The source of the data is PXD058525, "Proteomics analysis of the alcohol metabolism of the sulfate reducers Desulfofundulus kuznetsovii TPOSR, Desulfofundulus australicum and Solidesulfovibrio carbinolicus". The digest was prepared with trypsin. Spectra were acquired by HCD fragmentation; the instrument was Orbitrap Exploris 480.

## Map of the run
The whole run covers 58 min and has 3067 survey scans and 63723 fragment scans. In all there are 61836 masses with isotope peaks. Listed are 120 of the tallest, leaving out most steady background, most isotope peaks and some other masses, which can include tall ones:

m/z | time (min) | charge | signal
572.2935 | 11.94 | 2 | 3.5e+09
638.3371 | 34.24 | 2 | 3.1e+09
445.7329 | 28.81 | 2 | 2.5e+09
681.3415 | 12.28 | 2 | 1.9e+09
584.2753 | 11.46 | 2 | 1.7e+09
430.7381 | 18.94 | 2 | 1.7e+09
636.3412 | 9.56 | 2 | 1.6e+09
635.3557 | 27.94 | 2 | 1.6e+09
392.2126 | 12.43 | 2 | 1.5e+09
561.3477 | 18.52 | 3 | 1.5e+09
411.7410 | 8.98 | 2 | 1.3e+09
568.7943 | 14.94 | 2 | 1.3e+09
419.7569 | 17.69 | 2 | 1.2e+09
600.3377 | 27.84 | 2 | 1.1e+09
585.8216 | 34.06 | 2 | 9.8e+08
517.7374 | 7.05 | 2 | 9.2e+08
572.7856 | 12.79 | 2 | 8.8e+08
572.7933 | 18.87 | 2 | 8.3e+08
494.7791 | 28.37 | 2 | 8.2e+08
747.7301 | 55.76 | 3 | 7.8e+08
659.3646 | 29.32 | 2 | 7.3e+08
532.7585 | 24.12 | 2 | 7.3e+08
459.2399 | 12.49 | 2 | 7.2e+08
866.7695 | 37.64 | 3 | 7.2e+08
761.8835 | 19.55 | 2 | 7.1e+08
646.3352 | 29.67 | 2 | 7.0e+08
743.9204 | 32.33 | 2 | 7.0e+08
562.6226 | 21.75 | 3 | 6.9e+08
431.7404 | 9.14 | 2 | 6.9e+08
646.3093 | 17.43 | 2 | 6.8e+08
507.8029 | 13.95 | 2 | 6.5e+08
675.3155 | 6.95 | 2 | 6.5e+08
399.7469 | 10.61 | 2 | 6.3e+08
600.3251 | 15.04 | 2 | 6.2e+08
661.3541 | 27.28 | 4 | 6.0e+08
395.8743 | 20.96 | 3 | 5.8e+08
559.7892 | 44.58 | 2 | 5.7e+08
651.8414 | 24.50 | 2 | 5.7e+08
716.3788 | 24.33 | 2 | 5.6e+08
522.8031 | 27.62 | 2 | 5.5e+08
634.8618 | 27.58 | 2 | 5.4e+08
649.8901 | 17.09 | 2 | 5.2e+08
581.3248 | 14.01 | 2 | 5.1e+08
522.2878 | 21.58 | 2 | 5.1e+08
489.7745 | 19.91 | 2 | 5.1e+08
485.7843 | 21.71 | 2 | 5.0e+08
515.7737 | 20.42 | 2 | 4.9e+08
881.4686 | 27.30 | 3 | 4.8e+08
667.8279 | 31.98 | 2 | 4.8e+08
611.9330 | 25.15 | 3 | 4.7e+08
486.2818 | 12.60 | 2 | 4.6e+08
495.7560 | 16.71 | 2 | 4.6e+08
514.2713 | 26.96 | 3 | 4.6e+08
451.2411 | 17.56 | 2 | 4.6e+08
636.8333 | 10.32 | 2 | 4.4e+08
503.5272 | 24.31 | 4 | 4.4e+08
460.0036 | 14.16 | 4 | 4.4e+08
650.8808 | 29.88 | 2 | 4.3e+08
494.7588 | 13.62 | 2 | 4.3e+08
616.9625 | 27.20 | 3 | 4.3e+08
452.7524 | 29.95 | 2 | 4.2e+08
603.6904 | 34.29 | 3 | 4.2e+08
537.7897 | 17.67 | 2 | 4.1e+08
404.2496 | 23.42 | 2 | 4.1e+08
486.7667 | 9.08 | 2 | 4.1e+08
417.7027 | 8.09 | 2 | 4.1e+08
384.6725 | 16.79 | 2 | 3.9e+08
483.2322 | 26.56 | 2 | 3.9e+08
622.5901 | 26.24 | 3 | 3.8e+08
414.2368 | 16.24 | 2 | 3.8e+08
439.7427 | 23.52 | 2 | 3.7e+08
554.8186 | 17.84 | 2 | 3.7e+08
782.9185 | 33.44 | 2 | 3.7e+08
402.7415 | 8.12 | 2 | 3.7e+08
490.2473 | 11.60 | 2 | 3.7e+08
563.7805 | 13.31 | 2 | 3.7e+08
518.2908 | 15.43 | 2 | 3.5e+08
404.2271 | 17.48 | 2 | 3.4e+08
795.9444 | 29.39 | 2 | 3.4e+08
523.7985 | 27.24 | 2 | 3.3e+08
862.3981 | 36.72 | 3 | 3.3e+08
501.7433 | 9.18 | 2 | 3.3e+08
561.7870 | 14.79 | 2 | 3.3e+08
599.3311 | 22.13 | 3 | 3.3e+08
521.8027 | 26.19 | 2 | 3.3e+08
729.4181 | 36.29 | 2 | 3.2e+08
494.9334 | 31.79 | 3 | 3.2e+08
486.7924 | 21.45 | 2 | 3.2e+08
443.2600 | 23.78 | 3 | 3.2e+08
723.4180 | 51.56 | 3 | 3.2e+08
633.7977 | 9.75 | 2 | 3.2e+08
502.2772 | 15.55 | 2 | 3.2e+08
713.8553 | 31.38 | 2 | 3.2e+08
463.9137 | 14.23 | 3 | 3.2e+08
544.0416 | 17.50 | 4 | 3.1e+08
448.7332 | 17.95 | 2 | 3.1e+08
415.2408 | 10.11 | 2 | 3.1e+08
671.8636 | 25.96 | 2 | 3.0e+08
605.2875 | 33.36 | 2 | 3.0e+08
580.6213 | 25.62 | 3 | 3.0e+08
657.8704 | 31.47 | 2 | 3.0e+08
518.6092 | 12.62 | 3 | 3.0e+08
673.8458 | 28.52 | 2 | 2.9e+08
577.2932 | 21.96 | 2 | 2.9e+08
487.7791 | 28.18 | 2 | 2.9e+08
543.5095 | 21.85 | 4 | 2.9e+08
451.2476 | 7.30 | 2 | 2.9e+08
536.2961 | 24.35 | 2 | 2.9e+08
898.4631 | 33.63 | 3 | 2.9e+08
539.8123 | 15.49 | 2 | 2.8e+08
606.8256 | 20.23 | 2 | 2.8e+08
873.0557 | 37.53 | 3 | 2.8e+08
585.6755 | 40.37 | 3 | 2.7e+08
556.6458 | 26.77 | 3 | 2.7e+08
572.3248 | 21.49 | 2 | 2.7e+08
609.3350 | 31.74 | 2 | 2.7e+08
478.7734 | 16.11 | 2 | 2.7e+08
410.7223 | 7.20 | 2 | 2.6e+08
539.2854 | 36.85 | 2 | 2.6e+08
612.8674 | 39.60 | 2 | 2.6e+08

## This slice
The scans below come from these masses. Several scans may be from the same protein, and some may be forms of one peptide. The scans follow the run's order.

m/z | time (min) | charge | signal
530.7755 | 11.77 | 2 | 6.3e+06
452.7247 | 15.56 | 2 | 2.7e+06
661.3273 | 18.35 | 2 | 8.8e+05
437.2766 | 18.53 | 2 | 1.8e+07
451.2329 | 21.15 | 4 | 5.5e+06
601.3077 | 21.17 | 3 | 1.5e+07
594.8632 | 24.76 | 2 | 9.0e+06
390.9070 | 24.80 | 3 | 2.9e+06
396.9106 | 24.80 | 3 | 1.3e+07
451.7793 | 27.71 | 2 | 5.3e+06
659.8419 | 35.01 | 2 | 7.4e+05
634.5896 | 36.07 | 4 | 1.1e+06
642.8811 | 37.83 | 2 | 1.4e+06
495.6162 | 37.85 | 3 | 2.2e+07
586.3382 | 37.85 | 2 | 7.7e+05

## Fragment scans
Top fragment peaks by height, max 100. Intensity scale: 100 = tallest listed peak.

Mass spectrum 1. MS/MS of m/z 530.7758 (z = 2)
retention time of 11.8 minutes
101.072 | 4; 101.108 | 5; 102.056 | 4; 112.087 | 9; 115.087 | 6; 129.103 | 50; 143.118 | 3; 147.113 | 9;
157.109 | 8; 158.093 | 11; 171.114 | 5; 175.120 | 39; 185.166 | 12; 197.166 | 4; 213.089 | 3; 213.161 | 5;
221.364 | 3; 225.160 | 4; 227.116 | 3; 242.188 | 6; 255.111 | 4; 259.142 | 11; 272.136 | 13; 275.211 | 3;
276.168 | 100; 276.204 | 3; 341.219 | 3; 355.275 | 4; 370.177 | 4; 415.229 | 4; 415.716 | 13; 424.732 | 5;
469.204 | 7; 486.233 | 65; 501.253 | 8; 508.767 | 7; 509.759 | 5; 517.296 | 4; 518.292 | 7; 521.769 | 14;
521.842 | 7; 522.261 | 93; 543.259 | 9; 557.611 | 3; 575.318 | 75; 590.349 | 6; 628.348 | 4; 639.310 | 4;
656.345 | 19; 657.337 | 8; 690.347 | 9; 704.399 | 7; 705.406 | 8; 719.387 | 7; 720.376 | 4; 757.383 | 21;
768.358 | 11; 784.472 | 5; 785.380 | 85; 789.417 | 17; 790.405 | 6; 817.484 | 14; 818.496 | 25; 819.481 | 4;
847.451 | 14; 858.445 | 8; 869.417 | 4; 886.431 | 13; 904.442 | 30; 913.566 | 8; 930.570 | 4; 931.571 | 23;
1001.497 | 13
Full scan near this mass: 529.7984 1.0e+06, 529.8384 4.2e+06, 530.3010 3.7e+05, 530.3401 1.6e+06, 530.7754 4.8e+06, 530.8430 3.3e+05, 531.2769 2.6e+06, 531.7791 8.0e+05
Possible identities: {"RDVDGLETR": 0.99}
Protein: 2-oxoacid:ferredoxin oxidoreductase subunit beta (C3Y92_08660, A0A4V0YQS2, Solidesulfovibrio carbinolicus)
Ion assignments: y2 276.17 | p-NH3++ 522.26 | b7 785.38 | y5 575.32 | b4 486.23 | y1 175.12 | y8 904.44 | a7 757.38 | b6 656.35 | y7 789.42 | p-H2O++ 521.77 | b8 886.43 | b2 272.14 | b7-NH3 768.36 | y2-NH3 259.14 | y1-NH3 158.09 | b5 543.26 | y6 690.35 | immonium R-NH3 112.09 | y1-H2O 157.11 | b4-NH3 469.20 | y4 518.29 | int(GL) 171.11 | immonium E 102.06 | a6 628.35 | b6-NH3 639.31 | b2-NH3 255.11 | int(GL-CO) 143.12

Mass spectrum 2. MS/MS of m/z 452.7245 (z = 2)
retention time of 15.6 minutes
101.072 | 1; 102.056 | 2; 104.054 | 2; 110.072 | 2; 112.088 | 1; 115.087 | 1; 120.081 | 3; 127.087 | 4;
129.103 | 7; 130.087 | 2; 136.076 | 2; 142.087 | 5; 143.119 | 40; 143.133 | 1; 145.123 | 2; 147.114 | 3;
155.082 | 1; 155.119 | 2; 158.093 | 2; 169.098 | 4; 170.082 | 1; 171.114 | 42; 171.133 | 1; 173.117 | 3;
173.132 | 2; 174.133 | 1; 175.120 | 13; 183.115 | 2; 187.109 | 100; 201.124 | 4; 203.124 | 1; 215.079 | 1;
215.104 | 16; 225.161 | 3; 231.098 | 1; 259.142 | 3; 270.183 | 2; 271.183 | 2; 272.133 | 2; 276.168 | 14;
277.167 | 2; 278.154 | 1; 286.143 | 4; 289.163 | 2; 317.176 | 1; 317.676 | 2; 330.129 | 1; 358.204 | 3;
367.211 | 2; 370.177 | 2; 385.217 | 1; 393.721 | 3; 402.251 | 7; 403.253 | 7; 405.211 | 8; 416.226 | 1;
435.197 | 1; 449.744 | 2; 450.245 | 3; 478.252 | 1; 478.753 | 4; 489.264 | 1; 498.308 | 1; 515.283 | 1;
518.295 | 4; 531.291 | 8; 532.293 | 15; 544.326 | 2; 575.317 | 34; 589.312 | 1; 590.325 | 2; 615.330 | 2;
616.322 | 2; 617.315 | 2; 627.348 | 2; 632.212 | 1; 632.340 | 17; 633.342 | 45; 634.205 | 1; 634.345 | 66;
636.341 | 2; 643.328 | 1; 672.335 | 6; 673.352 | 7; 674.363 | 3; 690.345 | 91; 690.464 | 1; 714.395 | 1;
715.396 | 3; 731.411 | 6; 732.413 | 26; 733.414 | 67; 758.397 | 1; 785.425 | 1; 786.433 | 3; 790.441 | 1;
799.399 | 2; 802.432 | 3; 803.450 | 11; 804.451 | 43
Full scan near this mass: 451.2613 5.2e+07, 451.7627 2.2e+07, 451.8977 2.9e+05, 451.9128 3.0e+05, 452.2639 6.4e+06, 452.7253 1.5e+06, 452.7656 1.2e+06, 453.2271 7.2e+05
Against scan 1, the neutral mass is about 156.10 Da lighter. The peaks in common include scan 1's y1, y2, y4, y5 and y6. Moved by the same mass: scan 1's b4 to 330.13 (b3 here).
Possible identities: {"DVDGLETR": 0.99}
Protein: 2-oxoacid:ferredoxin oxidoreductase subunit beta (C3Y92_08660, A0A4V0YQS2, Solidesulfovibrio carbinolicus)
Ion assignments: a2 187.11 | y6 690.35 | y5 575.32 | b2 215.10 | y2 276.17 | y1 175.12 | y3 405.21 | y6-H2O 672.34 | y4 518.30 | int(DGL) 286.14 | y2-NH3 259.14 | y1-NH3 158.09 | immonium E 102.06 | b3 330.13 | immonium R-NH3 112.09
Probably co-isolated: VAVTELNR, charge 2, m/z 451.26; its peaks: b2 171.11 | b3 270.18 | y2 289.16 | y4 531.29 | y5 632.34 | y6 731.41

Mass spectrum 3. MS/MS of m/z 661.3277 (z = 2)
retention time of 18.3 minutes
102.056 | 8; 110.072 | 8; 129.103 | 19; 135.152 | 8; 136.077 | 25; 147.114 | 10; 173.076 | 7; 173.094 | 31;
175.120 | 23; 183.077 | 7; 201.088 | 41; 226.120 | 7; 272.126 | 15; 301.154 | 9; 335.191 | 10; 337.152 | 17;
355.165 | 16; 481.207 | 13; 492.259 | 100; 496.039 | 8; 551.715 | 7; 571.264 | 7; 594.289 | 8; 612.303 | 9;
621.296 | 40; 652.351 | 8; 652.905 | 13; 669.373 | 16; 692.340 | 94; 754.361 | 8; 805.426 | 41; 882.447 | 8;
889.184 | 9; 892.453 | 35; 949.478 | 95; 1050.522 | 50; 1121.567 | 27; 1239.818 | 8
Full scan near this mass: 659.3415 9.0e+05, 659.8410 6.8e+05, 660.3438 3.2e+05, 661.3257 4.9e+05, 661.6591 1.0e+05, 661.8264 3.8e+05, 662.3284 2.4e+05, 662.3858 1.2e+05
Possible identities: {"EAATGSLAEPYGR": 0.99}
Protein: Autotransporter (C3Y92_17150, A0A4P6HP42, Solidesulfovibrio carbinolicus)
Ion assignments: y4 492.26 | y9 949.48 | y6 692.34 | y10 1050.52 | b2 201.09 | y7 805.43 | y5 621.30 | y8 892.45 | a2 173.09 | y11 1121.57 | immonium Y 136.08 | y1 175.12 | b4-H2O 355.17 | b3 272.13 | b7-H2O 612.30 | int(AATG) 301.15 | a1 102.06 | b2-H2O 183.08

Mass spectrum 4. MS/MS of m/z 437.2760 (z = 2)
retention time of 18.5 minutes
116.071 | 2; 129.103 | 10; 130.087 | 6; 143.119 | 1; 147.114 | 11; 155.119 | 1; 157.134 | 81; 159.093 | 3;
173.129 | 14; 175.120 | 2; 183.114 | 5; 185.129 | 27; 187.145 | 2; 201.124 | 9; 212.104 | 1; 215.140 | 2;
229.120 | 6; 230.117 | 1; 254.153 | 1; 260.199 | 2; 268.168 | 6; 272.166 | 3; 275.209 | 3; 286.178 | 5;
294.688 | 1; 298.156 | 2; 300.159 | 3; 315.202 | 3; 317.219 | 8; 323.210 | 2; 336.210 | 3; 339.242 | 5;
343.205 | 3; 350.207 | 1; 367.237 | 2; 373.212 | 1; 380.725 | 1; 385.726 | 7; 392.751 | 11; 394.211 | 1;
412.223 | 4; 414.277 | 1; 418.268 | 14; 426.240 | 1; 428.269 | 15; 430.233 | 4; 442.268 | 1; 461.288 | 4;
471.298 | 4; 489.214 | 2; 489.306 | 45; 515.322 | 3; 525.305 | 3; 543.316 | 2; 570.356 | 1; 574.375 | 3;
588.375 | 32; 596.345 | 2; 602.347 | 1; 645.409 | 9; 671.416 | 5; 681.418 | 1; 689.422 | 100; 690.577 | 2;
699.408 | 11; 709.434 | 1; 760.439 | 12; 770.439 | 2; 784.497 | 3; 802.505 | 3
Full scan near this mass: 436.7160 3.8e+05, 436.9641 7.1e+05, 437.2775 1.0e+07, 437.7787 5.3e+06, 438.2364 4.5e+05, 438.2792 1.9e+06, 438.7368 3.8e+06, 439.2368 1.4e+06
Possible identities: {"ALTVATGIK": 0.99}
Protein: 2-oxoacid:ferredoxin oxidoreductase subunit beta (C3Y92_08660, A0A4V0YQS2, Solidesulfovibrio carbinolicus)
Ion assignments: y7 689.42 | a2 157.13 | y5 489.31 | y6 588.38 | b2 185.13 | p-H2O++ 428.27 | y4 418.27 | y8-H2O++ 392.75 | y1 147.11 | y1-H2O 129.10 | y4-NH3++ 201.12 | y3 317.22 | b3-H2O 268.17 | y1-NH3 130.09 | b3 286.18 | y7-H2O 671.42 | y5-H2O 471.30 | y8 802.51 | y7-H2O++ 336.21 | y8-H2O 784.50 | b4-H2O 367.24 | int(LT) 215.14 | b7-H2O 596.35 | y2 260.20 | int(LT-CO) 187.15 | int(ATG) 230.12 | b8-H2O 709.43 | int(TVAT) 373.21 | int(ATG-H2O) 212.10 | y6++ 294.69

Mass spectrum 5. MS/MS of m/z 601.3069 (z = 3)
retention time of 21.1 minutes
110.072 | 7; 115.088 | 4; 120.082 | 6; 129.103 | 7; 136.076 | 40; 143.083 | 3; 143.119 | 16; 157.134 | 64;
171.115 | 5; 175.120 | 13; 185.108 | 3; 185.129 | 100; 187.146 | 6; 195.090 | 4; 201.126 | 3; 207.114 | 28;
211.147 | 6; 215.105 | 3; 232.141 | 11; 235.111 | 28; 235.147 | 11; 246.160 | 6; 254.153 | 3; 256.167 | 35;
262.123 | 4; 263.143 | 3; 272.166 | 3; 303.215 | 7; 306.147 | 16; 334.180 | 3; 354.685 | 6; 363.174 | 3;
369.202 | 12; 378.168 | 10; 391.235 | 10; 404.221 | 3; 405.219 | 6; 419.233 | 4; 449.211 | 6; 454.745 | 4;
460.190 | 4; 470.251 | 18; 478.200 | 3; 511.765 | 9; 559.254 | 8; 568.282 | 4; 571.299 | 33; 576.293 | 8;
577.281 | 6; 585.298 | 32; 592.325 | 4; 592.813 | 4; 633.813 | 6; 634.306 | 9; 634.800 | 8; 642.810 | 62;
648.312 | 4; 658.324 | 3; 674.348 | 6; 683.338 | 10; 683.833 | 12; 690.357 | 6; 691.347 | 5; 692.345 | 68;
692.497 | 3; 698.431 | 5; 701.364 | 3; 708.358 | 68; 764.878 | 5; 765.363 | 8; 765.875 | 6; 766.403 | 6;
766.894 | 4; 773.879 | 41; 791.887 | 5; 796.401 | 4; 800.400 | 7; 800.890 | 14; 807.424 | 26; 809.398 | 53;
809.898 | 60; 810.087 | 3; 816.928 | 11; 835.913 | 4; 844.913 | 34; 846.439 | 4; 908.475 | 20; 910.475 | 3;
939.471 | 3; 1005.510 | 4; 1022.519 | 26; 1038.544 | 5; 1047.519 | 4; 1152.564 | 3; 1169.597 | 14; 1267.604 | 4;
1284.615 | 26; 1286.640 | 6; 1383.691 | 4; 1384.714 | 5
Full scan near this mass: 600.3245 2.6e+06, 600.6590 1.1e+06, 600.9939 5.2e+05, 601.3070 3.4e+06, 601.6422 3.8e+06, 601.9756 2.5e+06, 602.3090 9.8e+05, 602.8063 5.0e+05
Possible identities: {"IAAYVDFNTVHTTHGR": 0.99}
Protein: 2-oxoacid:ferredoxin oxidoreductase subunit beta (C3Y92_08660, A0A4V0YQS2, Solidesulfovibrio carbinolicus)
Ion assignments: b2 185.13 | y6 708.36 | y12++ 692.35 | a2 157.13 | y11++ 642.81 | y14++ iso1 809.90 | y14++ 809.40 | y13++ 773.88 | immonium Y 136.08 | b3 256.17 | y15++ 844.91 | y5 571.30 | y10++ 585.30 | int(AY) 235.11 | int(AY-CO) 207.11 | y9 1022.52 | y11 1284.62 | y7 807.42 | y8 908.48 | y4 470.25 | int(AAY) 306.15 | y14-NH3++ 800.89 | y10 1169.60 | y1 175.12 | y3 369.20 | y12-NH3++ 683.83 | y2 232.14 | int(YV-CO) 235.15 | int(YVD) 378.17 | y12-H2O++ 683.34 | a4 391.24 | y9++ 511.77 | y11-NH3++ 634.31 | y13-NH3++ 765.36 | y10-H2O++ 576.29 | immonium H 110.07 | y14-H2O++ 800.40 | y11-H2O++ 633.81 | int(AAYV) 405.22 | y6++ 354.69 | immonium F 120.08 | y6-H2O 690.36 | y13-H2O++ 764.88 | y12 1383.69 | y8++ 454.75 | int(HG) 195.09 | b4 419.23 | y15-H2O++ 835.91 | y11-NH3 1267.60 | int(AA-CO) 115.09 | int(VD) 215.11 | int(DFNT) 478.20 | y7++ 404.22 | int(AYV) 334.18 | int(AA) 143.08 | int(TV) 201.13 | b12-NH3++ 658.32 | int(YV) 263.14 | y3++ 185.11 | y10-NH3 1152.56

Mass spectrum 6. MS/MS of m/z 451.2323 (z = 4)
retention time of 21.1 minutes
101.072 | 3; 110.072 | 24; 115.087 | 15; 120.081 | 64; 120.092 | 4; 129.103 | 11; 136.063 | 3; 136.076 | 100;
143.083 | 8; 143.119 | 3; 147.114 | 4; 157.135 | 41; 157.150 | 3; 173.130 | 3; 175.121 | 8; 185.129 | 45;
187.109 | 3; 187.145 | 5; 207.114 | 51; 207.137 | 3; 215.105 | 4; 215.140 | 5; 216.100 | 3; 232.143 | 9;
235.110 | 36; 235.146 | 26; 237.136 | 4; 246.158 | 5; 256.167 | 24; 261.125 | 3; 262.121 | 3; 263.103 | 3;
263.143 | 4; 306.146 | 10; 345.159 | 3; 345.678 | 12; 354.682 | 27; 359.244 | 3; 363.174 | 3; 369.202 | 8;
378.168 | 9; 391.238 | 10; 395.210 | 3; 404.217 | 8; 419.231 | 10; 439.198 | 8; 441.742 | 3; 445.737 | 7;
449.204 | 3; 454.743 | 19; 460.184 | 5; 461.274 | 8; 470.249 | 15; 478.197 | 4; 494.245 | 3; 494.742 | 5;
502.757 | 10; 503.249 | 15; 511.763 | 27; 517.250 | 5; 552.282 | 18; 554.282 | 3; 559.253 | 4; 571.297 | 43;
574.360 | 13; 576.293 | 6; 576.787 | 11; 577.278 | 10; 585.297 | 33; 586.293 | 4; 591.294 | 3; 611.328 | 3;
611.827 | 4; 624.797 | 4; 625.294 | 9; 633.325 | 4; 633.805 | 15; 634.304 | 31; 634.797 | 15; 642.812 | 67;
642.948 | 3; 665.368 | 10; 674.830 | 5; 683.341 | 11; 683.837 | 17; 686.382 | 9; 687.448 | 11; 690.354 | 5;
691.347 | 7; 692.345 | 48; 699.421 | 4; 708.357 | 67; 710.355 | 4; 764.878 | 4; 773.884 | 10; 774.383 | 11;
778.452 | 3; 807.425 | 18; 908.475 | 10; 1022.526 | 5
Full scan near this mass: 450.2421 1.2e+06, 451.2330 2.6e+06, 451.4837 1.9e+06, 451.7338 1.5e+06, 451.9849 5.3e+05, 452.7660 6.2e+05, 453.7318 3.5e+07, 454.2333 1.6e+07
Same neutral mass as scan 5, in a different charge state and at about the same time. The peaks in common include scan 5's y8, y8++, y9, y9++, y10++, y11++, y12++ and y13++.
Possible identities: {"IAAYVDFNTVHTTHGR": 0.99}
Protein: 2-oxoacid:ferredoxin oxidoreductase subunit beta (C3Y92_08660, A0A4V0YQS2, Solidesulfovibrio carbinolicus)
Ion assignments: immonium Y 136.08 | y11++ 642.81 | y6 708.36 | immonium F 120.08 | int(AY-CO) 207.11 | y12++ 692.35 | b2 185.13 | y5 571.30 | a2 157.14 | int(AY) 235.11 | y10++ 585.30 | y11-NH3++ 634.30 | y6++ 354.68 | y9++ 511.76 | int(YV-CO) 235.15 | immonium H 110.07 | b3 256.17 | y8++ 454.74 | y7 807.43 | y12-NH3++ 683.84 | y9-NH3++ 503.25 | y4 470.25 | int(AA-CO) 115.09 | y11-H2O++ 633.81 | y6-H2O++ 345.68 | y12-H2O++ 683.34 | y10-NH3++ 576.79 | y13++ iso1 774.38 | y9-H2O++ 502.76 | b4 419.23 | y13++ 773.88 | y8 908.48 | int(AAY) 306.15 | a4 391.24 | int(YVD) 378.17 | y2 232.14 | y7++ 404.22 | int(AA) 143.08 | y1 175.12 | y3 369.20 | y8-H2O++ 445.74 | y10-H2O++ 576.29 | y9 1022.53 | int(YV) 263.14 | int(DFNT) 478.20 | b6 633.33 | y13-H2O++ 764.88 | int(VH) 237.14 | int(VD) 215.11 | int(FN) 262.12 | int(NT) 216.10 | int(DF) 263.10 | int(VD-CO) 187.11 | y7-H2O++ 395.21 | int(AYVD) 449.20
Probably co-isolated: THEALILLDAKK, charge 3, m/z 451.27; its peaks: y1 147.11 | b4 439.20 | y4 461.27 | b5 552.28 | y5 574.36 | b6 665.37 | y6 687.45 | b7 778.45

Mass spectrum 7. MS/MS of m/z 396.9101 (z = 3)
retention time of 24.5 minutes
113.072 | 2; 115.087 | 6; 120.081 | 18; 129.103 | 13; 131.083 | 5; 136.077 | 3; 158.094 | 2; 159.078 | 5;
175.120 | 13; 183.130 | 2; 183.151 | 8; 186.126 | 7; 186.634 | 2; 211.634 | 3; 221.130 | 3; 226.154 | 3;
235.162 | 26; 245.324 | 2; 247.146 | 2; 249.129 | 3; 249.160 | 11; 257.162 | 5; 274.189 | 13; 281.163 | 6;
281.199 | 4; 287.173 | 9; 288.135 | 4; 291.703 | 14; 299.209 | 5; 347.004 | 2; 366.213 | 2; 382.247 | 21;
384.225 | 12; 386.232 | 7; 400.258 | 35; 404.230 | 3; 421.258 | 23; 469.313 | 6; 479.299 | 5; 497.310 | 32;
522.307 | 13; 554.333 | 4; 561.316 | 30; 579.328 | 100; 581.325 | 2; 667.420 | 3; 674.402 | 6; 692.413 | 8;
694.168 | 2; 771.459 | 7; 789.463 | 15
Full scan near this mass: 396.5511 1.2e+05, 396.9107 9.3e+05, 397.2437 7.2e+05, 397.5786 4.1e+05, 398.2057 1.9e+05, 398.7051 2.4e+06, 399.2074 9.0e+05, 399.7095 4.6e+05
Possible identities: {"TGKLPIGTFVR": 0.99}
Protein: 2-oxoacid:ferredoxin oxidoreductase subunit beta (C3Y92_08660, A0A4V0YQS2, Solidesulfovibrio carbinolicus)
Ion assignments: y5 579.33 | b4 400.26 | b5 497.31 | y5-H2O 561.32 | y3 421.26 | b4-H2O 382.25 | immonium F 120.08 | y7 789.46 | y1 175.12 | y4 522.31 | y2 274.19 | b5++ 249.16 | b3 287.17 | y6 692.41 | y7-H2O 771.46 | int(GK) 186.13 | y7-H2O++ 386.23 | y6-H2O 674.40 | a5 469.31 | y5-H2O++ 281.16 | b5-H2O 479.30 | a2 131.08 | y2-NH3 257.16 | b2 159.08 | int(GKL) 299.21 | b7 667.42 | y3-NH3 404.23 | y1-NH3 158.09 | int(FV) 247.15

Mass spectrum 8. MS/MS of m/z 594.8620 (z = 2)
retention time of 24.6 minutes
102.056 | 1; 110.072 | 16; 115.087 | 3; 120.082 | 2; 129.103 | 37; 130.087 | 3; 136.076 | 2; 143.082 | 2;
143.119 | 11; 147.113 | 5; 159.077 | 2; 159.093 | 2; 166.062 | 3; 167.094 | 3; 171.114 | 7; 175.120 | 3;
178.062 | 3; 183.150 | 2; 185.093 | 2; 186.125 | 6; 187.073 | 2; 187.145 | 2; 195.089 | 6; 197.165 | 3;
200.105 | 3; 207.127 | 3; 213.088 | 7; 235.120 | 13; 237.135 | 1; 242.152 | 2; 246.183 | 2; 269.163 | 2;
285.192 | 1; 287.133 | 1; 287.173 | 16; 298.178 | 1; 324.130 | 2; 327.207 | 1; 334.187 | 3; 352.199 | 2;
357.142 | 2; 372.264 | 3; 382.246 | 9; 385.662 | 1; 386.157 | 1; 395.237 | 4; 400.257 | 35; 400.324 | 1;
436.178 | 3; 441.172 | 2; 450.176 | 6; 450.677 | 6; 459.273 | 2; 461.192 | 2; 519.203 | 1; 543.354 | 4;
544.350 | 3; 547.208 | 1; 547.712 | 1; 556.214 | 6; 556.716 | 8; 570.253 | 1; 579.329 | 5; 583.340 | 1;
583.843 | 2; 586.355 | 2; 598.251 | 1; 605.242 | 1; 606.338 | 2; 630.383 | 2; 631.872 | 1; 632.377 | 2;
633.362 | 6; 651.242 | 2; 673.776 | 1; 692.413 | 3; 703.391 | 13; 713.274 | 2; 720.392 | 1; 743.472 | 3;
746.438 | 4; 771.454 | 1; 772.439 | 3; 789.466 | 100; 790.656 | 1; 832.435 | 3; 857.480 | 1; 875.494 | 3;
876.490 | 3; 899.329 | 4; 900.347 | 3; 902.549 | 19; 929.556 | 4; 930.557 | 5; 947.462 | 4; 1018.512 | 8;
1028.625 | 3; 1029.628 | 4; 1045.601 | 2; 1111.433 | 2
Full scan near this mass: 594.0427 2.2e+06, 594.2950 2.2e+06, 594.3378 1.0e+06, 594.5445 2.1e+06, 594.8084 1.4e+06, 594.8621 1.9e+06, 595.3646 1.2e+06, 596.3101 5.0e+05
Same neutral mass as scan 7, at another charge and at about the same time. The peaks in common include scan 7's b2, b3, b4, y1, y5, y6 and y7.
Possible identities: {"TGKLPIGTFVR": 0.99}
Protein: 2-oxoacid:ferredoxin oxidoreductase subunit beta (C3Y92_08660, A0A4V0YQS2, Solidesulfovibrio carbinolicus)
Ion assignments: y7 789.47 | b4 400.26 | y8 902.55 | b3 287.17 | b4-H2O 382.25 | y5 579.33 | y7++ 395.24 | y6 692.41 | y1 175.12 | a4 372.26 | y7-NH3 772.44 | b2 159.08 | immonium F 120.08 | b3-H2O 269.16 | y7-H2O 771.45
Probably co-isolated: AAGLELGTTGGIK, charge 2, m/z 594.34; its peaks: b2 143.08 | y1 147.11 | b3 200.11 | y7 633.36 | y9 875.49 | y11 1045.60

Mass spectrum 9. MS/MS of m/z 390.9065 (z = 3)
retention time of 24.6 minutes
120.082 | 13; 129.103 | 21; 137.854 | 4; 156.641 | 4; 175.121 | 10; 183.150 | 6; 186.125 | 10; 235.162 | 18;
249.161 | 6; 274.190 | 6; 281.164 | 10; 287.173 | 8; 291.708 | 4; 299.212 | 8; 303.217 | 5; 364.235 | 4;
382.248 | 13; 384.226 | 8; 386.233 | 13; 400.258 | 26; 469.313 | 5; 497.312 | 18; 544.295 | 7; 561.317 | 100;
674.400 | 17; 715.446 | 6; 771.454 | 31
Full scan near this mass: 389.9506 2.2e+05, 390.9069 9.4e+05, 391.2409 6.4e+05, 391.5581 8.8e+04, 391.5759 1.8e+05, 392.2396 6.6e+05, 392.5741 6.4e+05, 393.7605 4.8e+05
Relative to scan 7, the neutral mass is about 18.01 Da lighter. Shared peaks include that scan's b3, b4, b5, b5++, y1 and y2. Shifted by that mass: scan 7's y5 to 561.32, y6 to 674.40, y7 to 771.45.
Possible identities: {"TGKLPIGT(-18.01)FVR": 0.85}
Protein: 2-oxoacid:ferredoxin oxidoreductase subunit beta (C3Y92_08660, A0A4V0YQS2, Solidesulfovibrio carbinolicus)
Ion assignments: y5 561.32 | y7 771.45 | b4 400.26 | b5 497.31 | y6 674.40 | b4-H2O 382.25 | immonium F 120.08 | y7++ 386.23 | int(GK) 186.13 | y1 175.12 | y5++ 281.16 | b3 287.17 | int(GKL) 299.21 | y5-NH3 544.30 | b5++ 249.16 | y2 274.19

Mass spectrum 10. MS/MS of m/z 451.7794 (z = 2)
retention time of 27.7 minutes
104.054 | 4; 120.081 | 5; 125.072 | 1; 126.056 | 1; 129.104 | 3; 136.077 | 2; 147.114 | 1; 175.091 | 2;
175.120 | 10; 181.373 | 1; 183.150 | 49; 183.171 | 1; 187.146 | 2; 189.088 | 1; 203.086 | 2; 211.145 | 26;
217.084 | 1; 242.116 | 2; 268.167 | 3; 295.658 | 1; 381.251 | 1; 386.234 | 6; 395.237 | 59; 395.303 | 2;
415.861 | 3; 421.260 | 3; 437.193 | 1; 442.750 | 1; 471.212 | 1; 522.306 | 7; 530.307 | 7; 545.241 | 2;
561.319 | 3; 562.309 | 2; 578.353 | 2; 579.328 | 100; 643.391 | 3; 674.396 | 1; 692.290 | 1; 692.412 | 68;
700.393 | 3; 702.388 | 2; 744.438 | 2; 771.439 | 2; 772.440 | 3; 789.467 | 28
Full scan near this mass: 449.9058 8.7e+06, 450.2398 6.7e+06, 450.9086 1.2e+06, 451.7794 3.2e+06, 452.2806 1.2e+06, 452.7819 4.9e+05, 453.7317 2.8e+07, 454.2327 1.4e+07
Against scan 7, the neutral mass is about 286.16 Da lighter. Shared peaks include that scan's y1, y3, y4, y5, y6 and y7. Moved by the same mass: scan 7's b5 to 211.15 (b2 here), b7 to 381.25 (b4 here).
Possible identities: {"LPIGTFVR": 0.99}
Protein: 2-oxoacid:ferredoxin oxidoreductase subunit beta (C3Y92_08660, A0A4V0YQS2, Solidesulfovibrio carbinolicus)
Ion assignments: y5 579.33 | y6 692.41 | y7++ 395.24 | a2 183.15 | y7 789.47 | b2 211.15 | y1 175.12 | y4 522.31 | y7-H2O++ 386.23 | immonium F 120.08 | y3 421.26 | int(PIG) 268.17 | y7-NH3 772.44 | y5-H2O 561.32 | b4 381.25 | y6-H2O 674.40

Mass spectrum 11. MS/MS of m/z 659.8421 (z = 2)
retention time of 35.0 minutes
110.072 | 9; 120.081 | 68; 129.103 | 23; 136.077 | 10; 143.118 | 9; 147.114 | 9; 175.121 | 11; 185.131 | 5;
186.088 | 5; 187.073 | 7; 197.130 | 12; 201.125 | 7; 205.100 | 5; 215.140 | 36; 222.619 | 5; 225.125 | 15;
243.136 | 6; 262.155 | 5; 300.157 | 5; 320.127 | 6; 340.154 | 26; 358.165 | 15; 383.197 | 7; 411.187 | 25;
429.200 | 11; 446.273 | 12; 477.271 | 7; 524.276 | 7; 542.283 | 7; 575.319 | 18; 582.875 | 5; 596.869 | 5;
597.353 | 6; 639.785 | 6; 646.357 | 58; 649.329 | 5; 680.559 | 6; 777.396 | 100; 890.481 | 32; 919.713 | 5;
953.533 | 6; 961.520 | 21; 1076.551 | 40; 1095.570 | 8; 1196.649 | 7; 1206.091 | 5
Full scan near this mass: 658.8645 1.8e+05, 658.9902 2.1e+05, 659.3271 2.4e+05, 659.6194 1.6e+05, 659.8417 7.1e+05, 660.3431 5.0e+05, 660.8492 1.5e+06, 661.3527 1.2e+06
Possible identities: {"ELDALMAEAISR": 0.99}
Protein: 2-oxoacid:ferredoxin oxidoreductase subunit beta (C3Y92_08660, A0A4V0YQS2, Solidesulfovibrio carbinolicus)
Ion assignments: y7 777.40 | y6 646.36 | y10 1076.55 | a2 215.14 | y8 890.48 | b3-H2O 340.15 | b4-H2O 411.19 | y9 961.52 | y5 575.32 | b3 358.17 | b2-H2O 225.13 | y4 446.27 | b4 429.20 | y1 175.12 | int(IS) 201.13 | int(DA) 187.07 | b5-H2O 524.28 | b5 542.28 | b2 243.14 | int(AL) 185.13 | y2 262.16 | int(LDA) 300.16

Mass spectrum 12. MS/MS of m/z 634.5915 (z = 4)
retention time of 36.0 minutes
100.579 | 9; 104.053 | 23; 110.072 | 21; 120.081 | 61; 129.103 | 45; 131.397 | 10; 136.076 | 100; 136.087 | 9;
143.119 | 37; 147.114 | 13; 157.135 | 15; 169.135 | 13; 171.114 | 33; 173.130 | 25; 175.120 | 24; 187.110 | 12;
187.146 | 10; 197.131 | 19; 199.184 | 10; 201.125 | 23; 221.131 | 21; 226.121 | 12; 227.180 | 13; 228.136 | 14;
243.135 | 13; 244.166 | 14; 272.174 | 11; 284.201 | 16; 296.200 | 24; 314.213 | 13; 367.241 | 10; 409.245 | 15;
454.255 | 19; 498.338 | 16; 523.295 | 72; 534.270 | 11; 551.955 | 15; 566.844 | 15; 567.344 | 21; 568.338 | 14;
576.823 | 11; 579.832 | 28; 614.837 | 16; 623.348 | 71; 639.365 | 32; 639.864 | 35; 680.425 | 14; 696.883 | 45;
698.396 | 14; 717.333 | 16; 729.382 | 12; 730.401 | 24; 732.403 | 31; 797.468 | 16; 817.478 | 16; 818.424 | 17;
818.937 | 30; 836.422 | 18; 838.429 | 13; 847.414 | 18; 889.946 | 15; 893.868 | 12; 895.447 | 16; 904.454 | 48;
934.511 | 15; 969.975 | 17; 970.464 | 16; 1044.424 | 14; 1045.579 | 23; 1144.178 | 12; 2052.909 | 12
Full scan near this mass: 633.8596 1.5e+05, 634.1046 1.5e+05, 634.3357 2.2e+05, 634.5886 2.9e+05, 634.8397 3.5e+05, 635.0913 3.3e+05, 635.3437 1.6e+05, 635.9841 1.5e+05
Possible identities: {"LTVIAVMGDGDAFSIGGNHLIHAAR": 0.99}
Protein: 2-oxoacid:ferredoxin oxidoreductase subunit beta (C3Y92_08660, A0A4V0YQS2, Solidesulfovibrio carbinolicus)
Ion assignments: y10++ 523.30 | y12++ 623.35 | immonium F 120.08 | y18++ 904.45 | y13++ 696.88 | int(AV-CO) 143.12 | int(AV) 171.11 | y14++ 732.40 | y11++ 579.83 | int(TV-CO) 173.13 | b3-H2O 296.20 | y1 175.12 | int(TV) 201.13 | immonium M 104.05 | y10 1045.58 | y5 567.34 | immonium H 110.07 | b2-H2O 197.13 | y4 454.26 | y16++ 818.42 | y19++ 969.98 | b5 498.34 | y18-H2O++ 895.45 | y7 817.48 | int(VIA) 284.20 | y12-NH3++ 614.84 | y7++ 409.25 | y6 680.43 | int(IGG) 228.14 | int(LI) 227.18 | b3 314.21 | int(LI-CO) 199.18 | a2 187.15

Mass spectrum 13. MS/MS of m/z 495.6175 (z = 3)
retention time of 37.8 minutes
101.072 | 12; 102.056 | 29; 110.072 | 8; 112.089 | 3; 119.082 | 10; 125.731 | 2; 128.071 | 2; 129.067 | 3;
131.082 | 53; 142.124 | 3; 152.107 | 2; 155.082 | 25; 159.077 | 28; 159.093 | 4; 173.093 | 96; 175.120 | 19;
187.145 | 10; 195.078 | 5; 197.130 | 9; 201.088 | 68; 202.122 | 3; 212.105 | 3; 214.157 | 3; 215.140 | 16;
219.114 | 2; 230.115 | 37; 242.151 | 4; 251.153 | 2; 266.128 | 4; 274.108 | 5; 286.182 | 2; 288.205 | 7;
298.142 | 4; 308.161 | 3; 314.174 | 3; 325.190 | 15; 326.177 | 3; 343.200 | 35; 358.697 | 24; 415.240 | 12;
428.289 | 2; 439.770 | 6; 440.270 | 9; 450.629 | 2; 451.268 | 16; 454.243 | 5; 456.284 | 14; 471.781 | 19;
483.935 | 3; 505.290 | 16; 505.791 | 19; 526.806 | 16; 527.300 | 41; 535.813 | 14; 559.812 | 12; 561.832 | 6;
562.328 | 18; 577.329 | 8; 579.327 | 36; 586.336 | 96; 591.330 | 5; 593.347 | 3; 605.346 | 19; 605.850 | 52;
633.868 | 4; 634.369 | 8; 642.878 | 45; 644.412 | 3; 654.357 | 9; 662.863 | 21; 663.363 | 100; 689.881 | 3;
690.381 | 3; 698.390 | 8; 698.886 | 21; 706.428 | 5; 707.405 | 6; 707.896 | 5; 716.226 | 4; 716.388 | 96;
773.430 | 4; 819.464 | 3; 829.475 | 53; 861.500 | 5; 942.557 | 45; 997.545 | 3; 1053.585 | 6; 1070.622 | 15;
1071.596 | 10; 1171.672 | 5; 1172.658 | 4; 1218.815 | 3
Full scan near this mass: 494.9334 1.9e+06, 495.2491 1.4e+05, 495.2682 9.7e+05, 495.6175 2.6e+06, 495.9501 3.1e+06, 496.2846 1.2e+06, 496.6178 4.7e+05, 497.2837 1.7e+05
Possible identities: {"AEITQLIHQYLR": 0.99}
Protein: 2-oxoacid:ferredoxin oxidoreductase subunit beta (C3Y92_08660, A0A4V0YQS2, Solidesulfovibrio carbinolicus)
Ion assignments: y9++ 586.34 | a2 173.09 | y5 716.39 | b2 201.09 | y6 829.48 | y7 942.56 | y10++ 642.88 | y8-NH3++ 527.30 | int(TQ) 230.12 | y4 579.33 | int(ITQ) 343.20 | immonium E 102.06 | y5++ 358.70 | y11-NH3++ 698.89 | y7++ 471.78 | y1 175.12 | int(IT) 215.14 | y3 451.27 | int(ITQ-H2O) 325.19 | y8 1070.62 | y8++ 535.81 | int(ITQL) 456.28 | y6++ 415.24 | immonium Q 101.07 | int(IT-CO) 187.15 | int(IT-H2O) 197.13 | immonium H 110.07 | y9-H2O++ 577.33 | y10-NH3++ 634.37 | y11-H2O++ 698.39 | y2 288.21 | y11++ 707.41 | y8-NH3 1053.59 | y9 1171.67 | int(QL) 242.15 | y10-H2O++ 633.87 | int(HQ) 266.13 | int(QL-CO) 214.16 | int(TQ-H2O) 212.11 | b3 314.17 | int(TQ-CO) 202.12 | immonium R-NH3 112.09 | a3 286.18 | int(IH) 251.15

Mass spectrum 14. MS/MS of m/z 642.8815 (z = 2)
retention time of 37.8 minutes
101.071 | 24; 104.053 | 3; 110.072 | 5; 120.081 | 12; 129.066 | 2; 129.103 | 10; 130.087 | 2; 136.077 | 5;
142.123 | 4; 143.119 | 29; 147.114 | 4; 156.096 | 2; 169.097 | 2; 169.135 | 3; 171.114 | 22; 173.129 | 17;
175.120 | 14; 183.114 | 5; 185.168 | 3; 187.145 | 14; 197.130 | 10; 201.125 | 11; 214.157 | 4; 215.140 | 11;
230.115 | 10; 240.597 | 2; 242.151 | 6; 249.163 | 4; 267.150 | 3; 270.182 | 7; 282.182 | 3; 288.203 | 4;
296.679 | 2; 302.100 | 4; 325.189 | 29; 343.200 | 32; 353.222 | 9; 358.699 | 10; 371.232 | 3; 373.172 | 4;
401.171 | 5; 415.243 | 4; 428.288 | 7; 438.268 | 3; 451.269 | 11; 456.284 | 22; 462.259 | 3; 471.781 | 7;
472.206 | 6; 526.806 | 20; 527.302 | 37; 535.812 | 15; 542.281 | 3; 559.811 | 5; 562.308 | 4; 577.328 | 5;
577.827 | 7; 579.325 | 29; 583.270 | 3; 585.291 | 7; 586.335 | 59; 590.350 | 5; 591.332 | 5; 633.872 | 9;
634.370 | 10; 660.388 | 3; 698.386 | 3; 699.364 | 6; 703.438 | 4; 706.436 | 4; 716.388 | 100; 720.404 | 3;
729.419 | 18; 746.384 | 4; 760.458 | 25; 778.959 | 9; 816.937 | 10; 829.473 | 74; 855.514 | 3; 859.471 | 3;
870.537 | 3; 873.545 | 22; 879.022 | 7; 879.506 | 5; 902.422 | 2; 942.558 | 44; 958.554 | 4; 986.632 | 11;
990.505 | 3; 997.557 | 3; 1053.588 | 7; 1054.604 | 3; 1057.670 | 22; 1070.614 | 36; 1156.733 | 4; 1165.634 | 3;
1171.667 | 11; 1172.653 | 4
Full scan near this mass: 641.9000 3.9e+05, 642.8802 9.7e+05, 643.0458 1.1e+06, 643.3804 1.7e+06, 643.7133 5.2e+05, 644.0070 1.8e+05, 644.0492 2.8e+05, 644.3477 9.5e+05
Against scan 13, the neutral mass is about 200.08 Da lighter. The two peak together, so the shorter may have broken off the longer in the ion source. Shared peaks include scan 13's y6, y6++, y7, y7++, y8, y8++, y9 and y9++.
Possible identities: {"ITQLIHQYLR": 0.99}
Protein: 2-oxoacid:ferredoxin oxidoreductase subunit beta (C3Y92_08660, A0A4V0YQS2, Solidesulfovibrio carbinolicus)
Ion assignments: y5 716.39 | y6 829.47 | y9++ 586.34 | y7 942.56 | y8-NH3++ 527.30 | y8 1070.61 | b3 343.20 | b3-H2O 325.19 | y4 579.33 | immonium Q 101.07 | b4 456.28 | y8++ 535.81 | a2 187.15 | y1 175.12 | y3 451.27 | b2 215.14 | y9 1171.67 | b2-H2O 197.13 | int(TQ) 230.12 | y5++ 358.70 | p-NH3++ 634.37 | p-H2O++ 633.87 | a4 428.29 | y8-NH3 1053.59 | y9-NH3++ 577.83 | y7++ 471.78 | int(QL) 242.15 | y5-NH3 699.36 | immonium H 110.07 | immonium Y 136.08 | y9-H2O++ 577.33 | b6 706.44 | y6++ 415.24 | int(QL-CO) 214.16 | y2 288.20 | y4-NH3 562.31 | b8 997.56

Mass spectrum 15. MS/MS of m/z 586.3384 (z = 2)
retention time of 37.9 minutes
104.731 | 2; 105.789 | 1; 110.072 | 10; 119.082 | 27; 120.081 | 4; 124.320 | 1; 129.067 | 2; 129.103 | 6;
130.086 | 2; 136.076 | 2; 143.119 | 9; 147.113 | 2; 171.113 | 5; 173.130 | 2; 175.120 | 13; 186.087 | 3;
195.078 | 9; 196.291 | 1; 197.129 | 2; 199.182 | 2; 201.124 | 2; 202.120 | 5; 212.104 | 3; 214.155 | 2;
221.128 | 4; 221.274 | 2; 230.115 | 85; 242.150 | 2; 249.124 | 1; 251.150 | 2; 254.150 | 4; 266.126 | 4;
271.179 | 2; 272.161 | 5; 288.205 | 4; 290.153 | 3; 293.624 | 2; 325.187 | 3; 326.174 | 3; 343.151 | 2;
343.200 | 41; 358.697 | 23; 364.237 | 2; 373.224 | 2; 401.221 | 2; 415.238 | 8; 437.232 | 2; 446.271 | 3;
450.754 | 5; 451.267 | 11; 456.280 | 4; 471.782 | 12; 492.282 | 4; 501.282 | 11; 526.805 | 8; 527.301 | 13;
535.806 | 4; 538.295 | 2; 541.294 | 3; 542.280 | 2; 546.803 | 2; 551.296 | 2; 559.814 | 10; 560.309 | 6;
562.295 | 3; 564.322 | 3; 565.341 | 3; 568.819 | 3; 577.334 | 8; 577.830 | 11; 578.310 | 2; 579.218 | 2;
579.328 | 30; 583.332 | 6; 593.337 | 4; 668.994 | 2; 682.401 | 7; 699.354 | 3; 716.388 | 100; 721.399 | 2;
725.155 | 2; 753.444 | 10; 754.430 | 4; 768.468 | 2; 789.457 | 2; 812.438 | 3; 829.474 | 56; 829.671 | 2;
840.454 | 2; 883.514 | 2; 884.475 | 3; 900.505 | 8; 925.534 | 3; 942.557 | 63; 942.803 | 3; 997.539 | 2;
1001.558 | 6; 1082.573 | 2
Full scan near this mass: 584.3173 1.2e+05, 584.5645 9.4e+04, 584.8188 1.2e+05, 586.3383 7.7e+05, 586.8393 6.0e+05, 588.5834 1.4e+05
Relative to scan 14, this peptide measures about 113.09 Da lighter. The two peak together, so the shorter may have broken off the longer in the ion source. Shared peaks include that scan's y4, y5, y5++, y6, y6++, y7, y7++ and y8++. Shifted by that mass: that scan's b3 to 230.12 (b2 here), b4 to 343.20 (b3 here), b6 to 593.34 (b5 here), b8 to 884.48 (b7 here).
Possible identities: {"TQLIHQYLR": 0.99}
Protein: 2-oxoacid:ferredoxin oxidoreductase subunit beta (C3Y92_08660, A0A4V0YQS2, Solidesulfovibrio carbinolicus)
Ion assignments: y5 716.39 | b2 230.12 | y7 942.56 | y6 829.47 | b3 343.20 | y4 579.33 | y5++ 358.70 | y8-NH3++ 527.30 | y1 175.12 | y7++ 471.78 | y3 451.27 | p-NH3++ 577.83 | immonium H 110.07 | p-H2O++ 577.33 | y6++ 415.24 | a2 202.12 | b5 593.34 | y2 288.21 | b4 456.28 | y8++ 535.81 | int(HQ) 266.13 | b2-H2O 212.10 | y4-NH3 562.30 | y5-NH3 699.35 | b3-H2O 325.19 | y7-NH3 925.53 | b3-NH3 326.17 | y6-NH3 812.44 | b7 884.48 | immonium Y 136.08 | int(LIH) 364.24 | int(IH) 251.15 | b8 997.54 | int(QL) 242.15 | int(QL-CO) 214.16 | y2-NH3 271.18 | b6 721.40

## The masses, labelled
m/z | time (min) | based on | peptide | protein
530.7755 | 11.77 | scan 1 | RDVDGLETR | 2-oxoacid:ferredoxin oxidoreductase subunit beta (A0A4V0YQS2)
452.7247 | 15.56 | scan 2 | DVDGLETR | 2-oxoacid:ferredoxin oxidoreductase subunit beta (A0A4V0YQS2)
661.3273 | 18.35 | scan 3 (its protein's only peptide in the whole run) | EAATGSLAEPYGR | Autotransporter (A0A4P6HP42) (rests on one peptide)
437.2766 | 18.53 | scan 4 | ALTVATGIK | 2-oxoacid:ferredoxin oxidoreductase subunit beta (A0A4V0YQS2)
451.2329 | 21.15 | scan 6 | IAAYVDFNTVHTTHGR | 2-oxoacid:ferredoxin oxidoreductase subunit beta (A0A4V0YQS2)
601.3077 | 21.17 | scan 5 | IAAYVDFNTVHTTHGR | 2-oxoacid:ferredoxin oxidoreductase subunit beta (A0A4V0YQS2)
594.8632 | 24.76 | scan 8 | TGKLPIGTFVR | 2-oxoacid:ferredoxin oxidoreductase subunit beta (A0A4V0YQS2)
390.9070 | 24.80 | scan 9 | TGKLPIGT(-18.01)FVR | 2-oxoacid:ferredoxin oxidoreductase subunit beta (A0A4V0YQS2)
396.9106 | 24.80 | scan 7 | TGKLPIGTFVR | 2-oxoacid:ferredoxin oxidoreductase subunit beta (A0A4V0YQS2)
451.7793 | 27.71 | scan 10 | LPIGTFVR | 2-oxoacid:ferredoxin oxidoreductase subunit beta (A0A4V0YQS2)
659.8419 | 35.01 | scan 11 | ELDALMAEAISR | 2-oxoacid:ferredoxin oxidoreductase subunit beta (A0A4V0YQS2)
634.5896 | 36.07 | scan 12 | LTVIAVMGDGDAFSIGGNHLIHAAR | 2-oxoacid:ferredoxin oxidoreductase subunit beta (A0A4V0YQS2)
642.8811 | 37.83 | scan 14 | ITQLIHQYLR | 2-oxoacid:ferredoxin oxidoreductase subunit beta (A0A4V0YQS2)
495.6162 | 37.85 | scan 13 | AEITQLIHQYLR | 2-oxoacid:ferredoxin oxidoreductase subunit beta (A0A4V0YQS2)
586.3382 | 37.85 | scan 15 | TQLIHQYLR | 2-oxoacid:ferredoxin oxidoreductase subunit beta (A0A4V0YQS2)

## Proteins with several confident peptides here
- Scans 1, 2, 4, 5, 6, 7, 8, 9, 10, 11, 12, 13, 14 and 15: 11 peptides of 2-oxoacid:ferredoxin oxidoreductase subunit beta (C3Y92_08660, A0A4V0YQS2, Solidesulfovibrio carbinolicus). These scans cover residues 2-13, 61-85, 91-115, 183-194 and 243-262 of its 278 residues.